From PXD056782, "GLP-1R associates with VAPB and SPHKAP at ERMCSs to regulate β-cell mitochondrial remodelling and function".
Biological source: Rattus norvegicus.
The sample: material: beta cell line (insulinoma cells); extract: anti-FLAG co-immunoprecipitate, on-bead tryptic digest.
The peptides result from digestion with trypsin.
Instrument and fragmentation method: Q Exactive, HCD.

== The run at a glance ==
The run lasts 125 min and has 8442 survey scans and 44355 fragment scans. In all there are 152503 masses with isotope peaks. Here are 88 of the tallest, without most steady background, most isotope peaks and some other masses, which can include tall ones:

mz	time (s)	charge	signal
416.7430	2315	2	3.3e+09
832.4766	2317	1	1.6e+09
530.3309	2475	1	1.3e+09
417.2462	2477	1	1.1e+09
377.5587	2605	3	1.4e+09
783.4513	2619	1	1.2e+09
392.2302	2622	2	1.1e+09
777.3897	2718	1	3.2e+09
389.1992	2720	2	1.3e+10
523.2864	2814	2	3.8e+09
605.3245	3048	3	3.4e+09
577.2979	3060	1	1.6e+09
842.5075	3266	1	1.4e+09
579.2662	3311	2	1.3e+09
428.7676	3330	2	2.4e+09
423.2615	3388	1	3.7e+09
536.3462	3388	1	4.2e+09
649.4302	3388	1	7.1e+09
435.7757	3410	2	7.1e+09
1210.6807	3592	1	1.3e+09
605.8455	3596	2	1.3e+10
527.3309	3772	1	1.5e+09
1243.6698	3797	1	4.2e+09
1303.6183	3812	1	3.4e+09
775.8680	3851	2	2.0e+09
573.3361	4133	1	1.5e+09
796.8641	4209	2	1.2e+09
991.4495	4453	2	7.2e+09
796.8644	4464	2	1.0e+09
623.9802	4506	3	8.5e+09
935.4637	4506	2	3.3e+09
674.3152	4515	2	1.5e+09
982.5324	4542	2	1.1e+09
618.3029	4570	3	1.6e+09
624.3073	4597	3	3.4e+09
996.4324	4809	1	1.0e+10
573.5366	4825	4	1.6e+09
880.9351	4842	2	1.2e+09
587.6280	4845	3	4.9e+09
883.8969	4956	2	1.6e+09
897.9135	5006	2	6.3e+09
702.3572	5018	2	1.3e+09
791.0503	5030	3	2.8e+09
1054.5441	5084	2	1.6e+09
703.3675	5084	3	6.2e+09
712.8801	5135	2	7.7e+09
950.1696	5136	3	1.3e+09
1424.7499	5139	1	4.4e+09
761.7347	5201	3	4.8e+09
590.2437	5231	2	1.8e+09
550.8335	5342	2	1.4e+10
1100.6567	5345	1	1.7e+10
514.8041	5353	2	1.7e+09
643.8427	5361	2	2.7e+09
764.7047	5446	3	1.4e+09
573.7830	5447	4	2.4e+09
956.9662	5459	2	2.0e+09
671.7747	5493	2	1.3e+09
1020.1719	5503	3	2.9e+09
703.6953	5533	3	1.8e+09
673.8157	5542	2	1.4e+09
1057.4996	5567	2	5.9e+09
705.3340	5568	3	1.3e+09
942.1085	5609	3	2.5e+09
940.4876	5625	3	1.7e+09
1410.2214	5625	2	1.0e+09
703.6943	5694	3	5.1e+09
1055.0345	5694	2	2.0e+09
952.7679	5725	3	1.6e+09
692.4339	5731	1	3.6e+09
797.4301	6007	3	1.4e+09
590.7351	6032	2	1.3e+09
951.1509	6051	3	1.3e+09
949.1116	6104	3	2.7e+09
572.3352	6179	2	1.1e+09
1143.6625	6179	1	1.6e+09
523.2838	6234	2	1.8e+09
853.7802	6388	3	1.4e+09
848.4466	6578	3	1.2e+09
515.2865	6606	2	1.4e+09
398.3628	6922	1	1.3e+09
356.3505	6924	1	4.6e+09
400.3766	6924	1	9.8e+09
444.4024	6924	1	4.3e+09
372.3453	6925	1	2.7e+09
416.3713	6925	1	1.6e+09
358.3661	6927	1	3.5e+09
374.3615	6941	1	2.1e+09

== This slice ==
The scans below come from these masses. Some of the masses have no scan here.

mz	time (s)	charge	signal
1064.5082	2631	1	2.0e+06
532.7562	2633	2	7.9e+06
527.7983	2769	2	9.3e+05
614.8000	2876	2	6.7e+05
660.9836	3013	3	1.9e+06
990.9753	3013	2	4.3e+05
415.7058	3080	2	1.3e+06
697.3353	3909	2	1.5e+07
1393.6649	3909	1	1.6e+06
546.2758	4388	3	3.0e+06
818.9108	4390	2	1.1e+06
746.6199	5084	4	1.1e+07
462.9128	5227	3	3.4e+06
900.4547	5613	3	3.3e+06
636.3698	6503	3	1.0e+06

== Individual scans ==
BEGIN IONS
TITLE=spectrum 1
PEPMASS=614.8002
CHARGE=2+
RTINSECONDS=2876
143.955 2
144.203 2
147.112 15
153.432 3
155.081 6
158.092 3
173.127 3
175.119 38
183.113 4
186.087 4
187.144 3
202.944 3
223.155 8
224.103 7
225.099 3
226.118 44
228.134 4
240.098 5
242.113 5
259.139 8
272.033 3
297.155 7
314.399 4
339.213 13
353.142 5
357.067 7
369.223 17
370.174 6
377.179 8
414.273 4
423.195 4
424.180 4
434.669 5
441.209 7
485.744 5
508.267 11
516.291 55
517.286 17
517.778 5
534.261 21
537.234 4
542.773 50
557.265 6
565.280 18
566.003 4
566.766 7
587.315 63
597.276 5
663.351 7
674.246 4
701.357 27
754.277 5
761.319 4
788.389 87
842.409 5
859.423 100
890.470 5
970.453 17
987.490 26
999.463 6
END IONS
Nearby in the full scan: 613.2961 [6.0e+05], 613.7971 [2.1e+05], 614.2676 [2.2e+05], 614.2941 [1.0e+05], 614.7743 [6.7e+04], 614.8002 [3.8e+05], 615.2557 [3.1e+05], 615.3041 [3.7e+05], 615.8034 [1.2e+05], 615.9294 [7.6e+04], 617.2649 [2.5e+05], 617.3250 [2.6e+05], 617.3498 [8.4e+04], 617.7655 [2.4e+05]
Matched peaks: 155.081 (internal GP) | 158.092 (y1-NH3+) | 175.119 (y1+) | 224.103 (b3-H2O+) | 226.118 (internal PQ) | 242.113 (b3+) | 297.155 (internal PQA) | 353.142 (b4-NH3+) | 370.174 (b4+) | 377.179 (y3+) | 423.195 (b5-H2O+) | 424.180 (b5-NH3+) | 441.209 (b5+) | 534.261 (y10-NH3++) | 542.773 (y10++) | 587.315 (y5+) | 701.357 (y6+) | 788.389 (y7+) | 859.423 (y8+) | 970.453 (y9-NH3+) | 987.490 (y9+)
Candidate: SGPQASNPLSDR
ID confidence: near certain, 99%
Lower-ranked matches: none

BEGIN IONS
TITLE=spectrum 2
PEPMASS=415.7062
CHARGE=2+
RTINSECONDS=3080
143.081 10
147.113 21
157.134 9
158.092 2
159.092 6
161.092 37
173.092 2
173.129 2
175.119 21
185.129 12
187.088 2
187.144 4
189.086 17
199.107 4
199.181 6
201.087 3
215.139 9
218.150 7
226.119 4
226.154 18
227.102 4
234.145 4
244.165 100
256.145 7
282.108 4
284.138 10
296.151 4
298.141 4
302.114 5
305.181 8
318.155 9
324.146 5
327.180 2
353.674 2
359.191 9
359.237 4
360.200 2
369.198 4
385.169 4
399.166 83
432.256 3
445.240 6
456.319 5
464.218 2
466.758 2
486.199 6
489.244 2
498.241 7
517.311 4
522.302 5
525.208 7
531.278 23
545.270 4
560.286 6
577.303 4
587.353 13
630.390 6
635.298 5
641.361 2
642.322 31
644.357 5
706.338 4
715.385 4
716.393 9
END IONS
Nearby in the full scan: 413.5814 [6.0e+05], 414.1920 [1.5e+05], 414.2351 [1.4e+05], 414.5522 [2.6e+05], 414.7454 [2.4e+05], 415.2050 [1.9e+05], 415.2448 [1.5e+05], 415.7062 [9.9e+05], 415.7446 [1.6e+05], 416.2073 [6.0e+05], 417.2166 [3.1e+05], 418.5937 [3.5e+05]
Matched peaks: 147.113 (y1+) | 159.092 (W immonium) | 161.092 (a2+) | 189.086 (b2+) | 226.154 (y2-H2O+) | 244.165 (y2+) | 359.191 (y3+) | 399.166 (internal PWD) | 486.199 (internal SPWD) | 545.270 (y4+) | 642.322 (y5+)
Candidate: TSPWDPK
ID confidence: near certain, 99%
Lower-ranked matches: none

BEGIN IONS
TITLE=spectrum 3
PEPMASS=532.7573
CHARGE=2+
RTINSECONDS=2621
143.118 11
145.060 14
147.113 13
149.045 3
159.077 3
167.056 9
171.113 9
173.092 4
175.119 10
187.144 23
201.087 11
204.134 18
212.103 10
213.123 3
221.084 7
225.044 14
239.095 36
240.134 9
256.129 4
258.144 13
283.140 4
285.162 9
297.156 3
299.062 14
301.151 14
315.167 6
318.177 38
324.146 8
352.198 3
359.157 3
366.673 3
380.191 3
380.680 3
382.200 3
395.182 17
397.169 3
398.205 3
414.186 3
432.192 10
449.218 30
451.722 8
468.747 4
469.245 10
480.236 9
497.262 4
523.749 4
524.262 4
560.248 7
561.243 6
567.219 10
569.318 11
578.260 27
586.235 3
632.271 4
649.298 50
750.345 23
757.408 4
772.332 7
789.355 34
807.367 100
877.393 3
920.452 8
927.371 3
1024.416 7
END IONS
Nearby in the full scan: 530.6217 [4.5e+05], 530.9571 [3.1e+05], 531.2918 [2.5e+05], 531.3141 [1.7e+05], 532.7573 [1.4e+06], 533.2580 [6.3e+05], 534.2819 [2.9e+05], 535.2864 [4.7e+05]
Matched peaks: 143.118 (internal GL-CO) | 145.060 (b2+) | 147.113 (y1+) | 159.077 (internal GT) | 171.113 (internal GL) | 173.092 (internal TA) | 201.087 (internal AE) | 204.134 (y2+) | 240.134 (b3-H2O+) | 258.144 (b3+) | 297.156 (b4-H2O+) | 301.151 (y3-NH3+) | 315.167 (b4+) | 318.177 (y3+) | 359.157 (internal GTAE) | 366.673 (y7-H2O++) | 395.182 (y8-H2O++) | 398.205 (b5-H2O+) | 432.192 (y4-NH3+) | 449.218 (y4+) | 451.722 (y9-H2O++) | 469.245 (b6-H2O+) | 480.236 (y10-H2O++) | 523.749 (precursor-H2O++) | 560.248 (y5-H2O+) | 578.260 (y5+) | 632.271 (y6-NH3+) | 649.298 (y6+) | 750.345 (y7+) | 789.355 (y8-H2O+) | 807.367 (y8+) | 920.452 (y9+)
Candidate: SGLGTAEMNGK
ID confidence: near certain, 99%
Lower-ranked matches: none

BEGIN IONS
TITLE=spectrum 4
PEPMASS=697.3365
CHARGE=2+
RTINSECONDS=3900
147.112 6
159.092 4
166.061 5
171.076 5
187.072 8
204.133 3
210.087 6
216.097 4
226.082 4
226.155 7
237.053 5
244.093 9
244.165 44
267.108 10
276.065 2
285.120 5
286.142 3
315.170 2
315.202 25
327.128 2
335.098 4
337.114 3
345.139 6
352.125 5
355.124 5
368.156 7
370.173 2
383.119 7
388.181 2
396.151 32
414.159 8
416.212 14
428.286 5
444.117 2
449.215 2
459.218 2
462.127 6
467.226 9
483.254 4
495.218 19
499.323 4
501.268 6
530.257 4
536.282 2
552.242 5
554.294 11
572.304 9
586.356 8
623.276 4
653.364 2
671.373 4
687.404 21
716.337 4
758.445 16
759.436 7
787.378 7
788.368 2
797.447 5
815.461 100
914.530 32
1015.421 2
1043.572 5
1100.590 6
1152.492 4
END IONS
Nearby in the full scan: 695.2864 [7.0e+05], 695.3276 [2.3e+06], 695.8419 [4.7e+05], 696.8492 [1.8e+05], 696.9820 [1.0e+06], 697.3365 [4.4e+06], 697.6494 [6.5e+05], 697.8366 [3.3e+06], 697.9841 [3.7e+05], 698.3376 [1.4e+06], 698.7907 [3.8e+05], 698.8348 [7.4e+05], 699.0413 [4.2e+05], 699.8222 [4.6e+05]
Matched peaks: 147.112 (y1+) | 187.072 (internal GE) | 216.097 (internal TGG) | 226.082 (internal GGE-H2O) | 226.155 (y2-H2O+) | 237.053 (b2+) | 244.093 (internal GGE) | 244.165 (y2+) | 276.065 (b3-H2O+) | 286.142 (internal GEV) | 315.202 (y3+) | 345.139 (internal TGGE) | 428.286 (y4+) | 462.127 (b5-H2O+) | 499.323 (y5+) | 586.356 (y6+) | 687.404 (y7+) | 758.445 (y8+) | 797.447 (y9-H2O+) | 815.461 (y9+) | 914.530 (y10+) | 1043.572 (y11+) | 1100.590 (y12+)
Candidate: C(+31.99)TGGEVGATSALAPK
ID confidence: very likely, 90%
Lower-ranked matches: none

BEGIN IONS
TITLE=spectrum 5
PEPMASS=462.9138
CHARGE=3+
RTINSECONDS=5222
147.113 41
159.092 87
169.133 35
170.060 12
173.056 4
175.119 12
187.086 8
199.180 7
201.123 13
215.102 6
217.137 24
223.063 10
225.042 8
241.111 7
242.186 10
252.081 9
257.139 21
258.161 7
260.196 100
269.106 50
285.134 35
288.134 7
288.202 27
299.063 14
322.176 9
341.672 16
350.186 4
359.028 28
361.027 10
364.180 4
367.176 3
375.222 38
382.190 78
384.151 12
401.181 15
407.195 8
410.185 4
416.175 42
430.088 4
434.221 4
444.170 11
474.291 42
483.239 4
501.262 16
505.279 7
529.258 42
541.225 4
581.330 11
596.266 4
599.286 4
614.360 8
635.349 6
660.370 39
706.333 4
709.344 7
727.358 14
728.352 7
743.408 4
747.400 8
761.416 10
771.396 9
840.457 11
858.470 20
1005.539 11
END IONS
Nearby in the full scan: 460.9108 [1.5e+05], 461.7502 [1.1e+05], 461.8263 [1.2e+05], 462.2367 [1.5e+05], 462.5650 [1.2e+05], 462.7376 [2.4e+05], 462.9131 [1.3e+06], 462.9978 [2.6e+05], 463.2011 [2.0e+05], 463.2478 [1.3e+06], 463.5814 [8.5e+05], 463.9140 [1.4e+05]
Matched peaks: 147.113 (y1+) | 159.092 (W immonium) | 215.102 (internal VD) | 217.137 (a2+) | 241.111 (internal MH-CO) | 242.186 (y2-H2O+) | 257.139 (internal HF-CO) | 260.196 (y2+) | 269.106 (internal MH) | 285.134 (internal HF) | 288.134 (internal TW) | 322.176 (y5-NH3++) | 364.180 (b6++) | 375.222 (y3+) | 382.190 (b3+) | 401.181 (internal WVD) | 416.175 (internal MHF) | 474.291 (y4+) | 501.262 (a4+) | 529.258 (b4+) | 599.286 (internal PTWVD) | 660.370 (y5+) | 709.344 (b6-H2O+) | 727.358 (b6+) | 743.408 (y6-H2O+) | 761.416 (y6+) | 840.457 (y7-H2O+) | 858.470 (y7+) | 1005.539 (y8+)
Candidate: IMHFPTWVDLK
ID confidence: near certain, 99%
Lower-ranked matches: none

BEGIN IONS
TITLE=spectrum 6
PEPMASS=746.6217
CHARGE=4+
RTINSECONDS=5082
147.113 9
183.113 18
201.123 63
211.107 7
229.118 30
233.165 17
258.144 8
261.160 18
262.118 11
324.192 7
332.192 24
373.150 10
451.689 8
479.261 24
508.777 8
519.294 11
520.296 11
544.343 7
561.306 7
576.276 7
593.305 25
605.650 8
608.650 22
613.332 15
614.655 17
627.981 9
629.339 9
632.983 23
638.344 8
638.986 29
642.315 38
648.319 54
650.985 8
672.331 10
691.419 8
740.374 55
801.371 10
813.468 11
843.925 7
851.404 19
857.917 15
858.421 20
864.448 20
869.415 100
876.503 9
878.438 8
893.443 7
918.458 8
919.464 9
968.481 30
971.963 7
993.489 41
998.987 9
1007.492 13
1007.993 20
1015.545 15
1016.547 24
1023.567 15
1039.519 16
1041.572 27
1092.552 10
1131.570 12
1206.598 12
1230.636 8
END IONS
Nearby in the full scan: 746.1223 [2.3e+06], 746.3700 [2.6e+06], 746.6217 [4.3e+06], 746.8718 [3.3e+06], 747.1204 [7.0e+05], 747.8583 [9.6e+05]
Matched peaks: 147.113 (y1+) | 201.123 (a2+) | 211.107 (b2-H2O+) | 229.118 (b2+) | 233.165 (internal LF-CO) | 258.144 (y2-NH3+) | 261.160 (internal LF) | 262.118 (internal FN) | 324.192 (b3-H2O+) | 332.192 (y3+) | 479.261 (y4+) | 561.306 (b10-NH3++) | 576.276 (y5-NH3+) | 593.305 (y5+) | 614.655 (b16+++) | 629.339 (b11-H2O++) | 638.344 (b11++) | 740.374 (y6+) | 851.404 (y7-H2O+) | 864.448 (b15++) | 869.415 (y7+) | 968.481 (y8+) | 971.963 (y17++) | 1023.567 (b9-H2O+) | 1039.519 (y9+) | 1041.572 (b9+)
Candidate: EVLADRPLFPHVLCHNCAVEFNFGQK
ID confidence: near certain, 99%
Lower-ranked matches: none

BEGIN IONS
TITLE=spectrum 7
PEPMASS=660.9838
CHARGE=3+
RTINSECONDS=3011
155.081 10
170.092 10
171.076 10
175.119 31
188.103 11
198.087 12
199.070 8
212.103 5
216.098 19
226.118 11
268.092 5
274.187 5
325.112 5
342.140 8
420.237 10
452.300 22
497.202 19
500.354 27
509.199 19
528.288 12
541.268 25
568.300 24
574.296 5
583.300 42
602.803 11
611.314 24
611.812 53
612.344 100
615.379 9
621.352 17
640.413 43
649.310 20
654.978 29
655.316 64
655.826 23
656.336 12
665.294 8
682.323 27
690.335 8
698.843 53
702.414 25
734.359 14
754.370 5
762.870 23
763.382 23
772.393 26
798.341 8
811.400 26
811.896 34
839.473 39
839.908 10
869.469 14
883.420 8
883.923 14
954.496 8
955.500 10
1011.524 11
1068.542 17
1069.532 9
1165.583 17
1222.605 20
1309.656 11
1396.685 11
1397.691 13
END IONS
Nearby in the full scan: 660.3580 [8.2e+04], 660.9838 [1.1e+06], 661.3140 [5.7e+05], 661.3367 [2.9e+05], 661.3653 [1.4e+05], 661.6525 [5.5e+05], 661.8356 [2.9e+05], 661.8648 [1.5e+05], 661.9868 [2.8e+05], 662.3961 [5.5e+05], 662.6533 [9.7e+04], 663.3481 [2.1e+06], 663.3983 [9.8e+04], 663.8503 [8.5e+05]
Matched peaks: 155.081 (internal GP) | 175.119 (y1+) | 188.103 (a2+) | 198.087 (b2-H2O+) | 199.070 (b2-NH3+) | 212.103 (internal GPG) | 216.098 (b2+) | 226.118 (internal PGA) | 274.187 (y2+) | 342.140 (b4-H2O+) | 420.237 (y7++) | 497.202 (b6-NH3+) | 500.354 (y4+) | 574.296 (y11-H2O++) | 583.300 (y11++) | 602.803 (y12-H2O++) | 611.812 (y12++) | 615.379 (y5+) | 654.978 (precursor-H2O+++) | 655.316 (y13++) | 690.335 (y14-NH3++) | 698.843 (y14++) | 702.414 (y6+) | 734.359 (y15++) | 754.370 (y16-NH3++) | 762.870 (y16++) | 798.341 (b10-H2O+) | 811.400 (y17++) | 811.896 (y17++ isotope) | 839.473 (y7+) | 839.908 (y18++) | 883.420 (y19++) | 883.923 (y19++ isotope) | 954.496 (y8+) | 955.500 (y8+ isotope) | 1011.524 (y9+) | 1068.542 (y10+) | 1165.583 (y11+) | 1222.605 (y12+) | 1309.656 (y13+) | 1396.685 (y14+) | 1397.691 (y14+ isotope)
Candidate: QSSGPGASSGPGGDHSDLIVR
ID confidence: near certain, 99%
Lower-ranked matches: none

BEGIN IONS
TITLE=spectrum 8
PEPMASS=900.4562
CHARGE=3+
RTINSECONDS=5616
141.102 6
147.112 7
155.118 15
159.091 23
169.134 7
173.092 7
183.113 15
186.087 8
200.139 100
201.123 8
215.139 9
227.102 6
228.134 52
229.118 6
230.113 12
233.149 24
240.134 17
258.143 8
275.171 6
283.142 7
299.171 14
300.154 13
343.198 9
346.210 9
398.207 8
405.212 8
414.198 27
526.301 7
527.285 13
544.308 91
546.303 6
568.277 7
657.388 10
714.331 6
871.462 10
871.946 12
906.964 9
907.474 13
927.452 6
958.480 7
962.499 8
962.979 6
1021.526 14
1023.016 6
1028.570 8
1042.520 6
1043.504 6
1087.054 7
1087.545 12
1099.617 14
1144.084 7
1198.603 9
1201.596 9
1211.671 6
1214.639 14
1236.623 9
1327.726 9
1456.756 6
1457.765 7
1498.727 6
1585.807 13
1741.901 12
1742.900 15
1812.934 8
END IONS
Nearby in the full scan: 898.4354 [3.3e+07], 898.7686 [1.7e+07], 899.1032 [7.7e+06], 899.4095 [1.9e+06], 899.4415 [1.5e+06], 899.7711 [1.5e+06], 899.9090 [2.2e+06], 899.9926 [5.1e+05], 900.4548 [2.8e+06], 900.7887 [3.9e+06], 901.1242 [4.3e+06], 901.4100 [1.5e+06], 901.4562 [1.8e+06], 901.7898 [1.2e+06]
Matched peaks: 147.112 (y1+) | 173.092 (internal TA) | 200.139 (a2+) | 201.123 (internal DL-CO) | 228.134 (b2+) | 229.118 (internal DL) | 230.113 (internal TQ) | 258.143 (y2-NH3+) | 275.171 (y2+) | 299.171 (b3+) | 300.154 (internal IAD) | 346.210 (y3+) | 414.198 (b4+) | 526.301 (y5-H2O+) | 527.285 (b5+) | 544.308 (y5+) | 657.388 (y6+) | 871.462 (y16++) | 906.964 (y17++) | 958.480 (b9+) | 962.499 (y18-NH3++) | 1021.526 (y19++) | 1028.570 (y9+) | 1087.054 (y20++) | 1099.617 (y10+) | 1214.639 (y11+) | 1236.623 (y23++) | 1327.726 (y12+) | 1456.756 (y13+) | 1457.765 (y13+ isotope) | 1585.807 (y14+) | 1741.901 (y16+) | 1742.900 (y16+ isotope) | 1812.934 (y17+)
Candidate: NIADLMTQAGVEELDAENKIPTAQK
ID confidence: near certain, 99%
Lower-ranked matches: none

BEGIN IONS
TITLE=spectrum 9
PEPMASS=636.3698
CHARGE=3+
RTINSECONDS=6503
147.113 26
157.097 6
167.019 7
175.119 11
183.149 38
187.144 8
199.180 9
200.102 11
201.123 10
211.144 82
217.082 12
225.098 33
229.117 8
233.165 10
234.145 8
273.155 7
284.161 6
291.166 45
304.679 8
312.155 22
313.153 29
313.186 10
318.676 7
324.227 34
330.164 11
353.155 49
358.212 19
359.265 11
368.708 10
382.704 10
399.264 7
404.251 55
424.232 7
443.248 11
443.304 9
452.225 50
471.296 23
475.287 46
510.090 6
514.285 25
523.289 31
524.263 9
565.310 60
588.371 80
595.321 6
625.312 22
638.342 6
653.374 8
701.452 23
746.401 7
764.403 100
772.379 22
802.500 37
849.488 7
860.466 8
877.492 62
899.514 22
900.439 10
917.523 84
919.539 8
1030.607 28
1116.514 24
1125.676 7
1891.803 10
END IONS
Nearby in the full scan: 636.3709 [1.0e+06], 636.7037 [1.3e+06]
Matched peaks: 147.113 (y1+) | 200.102 (internal AQ) | 201.123 (internal LD-CO) | 217.082 (internal DT) | 225.098 (b2+) | 229.117 (internal LD) | 234.145 (y2+) | 273.155 (y3-H2O+) | 291.166 (y3+) | 312.155 (internal LDT-H2O) | 313.186 (internal LAQ) | 318.676 (b6++) | 330.164 (internal LDT) | 353.155 (b3+) | 382.704 (b7++) | 404.251 (y4+) | 424.232 (a4+) | 443.248 (internal LLDT) | 452.225 (b4+) | 475.287 (y5+) | 565.310 (b5+) | 588.371 (y6+) | 701.452 (y7+) | 746.401 (b7-H2O+) | 764.403 (b7+) | 802.500 (y8+) | 849.488 (a8+) | 860.466 (b8-NH3+) | 877.492 (b8+) | 899.514 (y9-H2O+) | 917.523 (y9+) | 1030.607 (y10+) | 1125.676 (y11-H2O+)
Candidate: SHQVLAQLLDTLLAIGSK
ID confidence: near certain, 99%
Lower-ranked matches: none

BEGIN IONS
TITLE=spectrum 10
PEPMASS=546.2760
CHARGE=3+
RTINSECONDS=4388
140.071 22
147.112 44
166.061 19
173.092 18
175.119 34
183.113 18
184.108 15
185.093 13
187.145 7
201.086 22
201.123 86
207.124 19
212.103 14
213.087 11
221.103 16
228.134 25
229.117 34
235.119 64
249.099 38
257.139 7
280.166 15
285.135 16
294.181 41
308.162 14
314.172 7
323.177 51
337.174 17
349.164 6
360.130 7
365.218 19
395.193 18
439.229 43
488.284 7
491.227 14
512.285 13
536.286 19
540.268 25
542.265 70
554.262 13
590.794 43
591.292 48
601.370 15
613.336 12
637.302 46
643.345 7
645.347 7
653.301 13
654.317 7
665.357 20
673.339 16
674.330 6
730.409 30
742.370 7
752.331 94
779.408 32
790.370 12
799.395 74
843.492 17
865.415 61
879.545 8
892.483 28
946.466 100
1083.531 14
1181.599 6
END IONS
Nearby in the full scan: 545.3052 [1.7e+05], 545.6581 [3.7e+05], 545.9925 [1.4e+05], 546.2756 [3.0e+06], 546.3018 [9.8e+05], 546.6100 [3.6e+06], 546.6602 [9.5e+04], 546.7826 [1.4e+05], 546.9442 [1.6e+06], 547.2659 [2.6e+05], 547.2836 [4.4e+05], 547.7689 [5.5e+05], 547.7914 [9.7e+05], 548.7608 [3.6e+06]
Matched peaks: 147.112 (y1+) | 183.113 (y3++) | 212.103 (b2-H2O+) | 213.087 (b2-NH3+) | 294.181 (y2+) | 337.174 (b6-H2O++) | 349.164 (internal NPH) | 365.218 (y3+) | 439.229 (b4-H2O+) | 512.285 (y4+) | 536.286 (b5-H2O+) | 540.268 (precursor-H2O+++) | 542.265 (y9++) | 554.262 (b10-H2O++) | 590.794 (y10++) | 591.292 (y10++ isotope) | 613.336 (y5+) | 673.339 (b6-H2O+) | 674.330 (b6-NH3+) | 742.370 (y6+) | 799.395 (y7+) | 946.466 (y8+) | 1083.531 (y9+)
Candidate: QTLNPHFGETFAFK
ID confidence: near certain, 99%
Lower-ranked matches: none
Further peaks fit a co-eluting peptide: AELNEFLTR (2+, m/z 546.79): 175.119 (y1+) | 201.086 (b2+) | 314.172 (b3+) | 665.357 (y5+) | 779.408 (y6+) | 892.483 (y7+)

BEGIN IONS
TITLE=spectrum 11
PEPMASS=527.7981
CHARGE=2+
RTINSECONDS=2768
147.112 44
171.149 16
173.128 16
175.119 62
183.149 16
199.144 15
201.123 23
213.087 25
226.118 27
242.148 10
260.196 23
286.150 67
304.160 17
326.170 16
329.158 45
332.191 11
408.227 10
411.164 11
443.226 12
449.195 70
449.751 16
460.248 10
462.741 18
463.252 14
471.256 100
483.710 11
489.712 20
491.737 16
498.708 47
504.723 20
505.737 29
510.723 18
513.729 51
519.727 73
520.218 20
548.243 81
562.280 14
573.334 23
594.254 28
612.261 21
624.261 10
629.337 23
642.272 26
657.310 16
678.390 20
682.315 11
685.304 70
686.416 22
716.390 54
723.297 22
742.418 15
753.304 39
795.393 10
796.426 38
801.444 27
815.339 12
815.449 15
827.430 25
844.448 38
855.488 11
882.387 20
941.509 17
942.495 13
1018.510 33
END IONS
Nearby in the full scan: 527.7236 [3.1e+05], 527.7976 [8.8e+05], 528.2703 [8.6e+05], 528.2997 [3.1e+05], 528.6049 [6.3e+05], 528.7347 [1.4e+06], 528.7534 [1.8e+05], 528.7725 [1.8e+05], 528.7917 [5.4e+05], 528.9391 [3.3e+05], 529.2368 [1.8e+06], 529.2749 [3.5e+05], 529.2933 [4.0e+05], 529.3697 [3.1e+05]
Matched peaks: 147.112 (y1+) | 183.149 (a2+) | 260.196 (y2+) | 462.741 (y8-NH3++) | 471.256 (y8++) | 716.390 (y6+) | 795.393 (b7+) | 827.430 (y7-NH3+) | 844.448 (y7+) | 941.509 (y8+)
Candidate: LPQAQQELK
ID confidence: near certain, 99%
Lower-ranked matches: none

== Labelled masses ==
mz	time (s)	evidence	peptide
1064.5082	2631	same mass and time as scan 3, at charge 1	SGLGTAEMNGK
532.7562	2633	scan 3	SGLGTAEMNGK
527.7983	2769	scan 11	LPQAQQELK
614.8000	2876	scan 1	SGPQASNPLSDR
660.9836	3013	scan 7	QSSGPGASSGPGGDHSDLIVR
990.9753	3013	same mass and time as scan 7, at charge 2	QSSGPGASSGPGGDHSDLIVR
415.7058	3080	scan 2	TSPWDPK
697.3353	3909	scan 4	C(+31.99)TGGEVGATSALAPK
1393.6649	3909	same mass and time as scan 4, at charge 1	C(+31.99)TGGEVGATSALAPK
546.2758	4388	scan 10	QTLNPHFGETFAFK
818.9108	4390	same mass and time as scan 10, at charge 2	QTLNPHFGETFAFK
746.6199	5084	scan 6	EVLADRPLFPHVLCHNCAVEFNFGQK
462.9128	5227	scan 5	IMHFPTWVDLK
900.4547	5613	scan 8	NIADLMTQAGVEELDAENKIPTAQK
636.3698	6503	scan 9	SHQVLAQLLDTLLAIGSK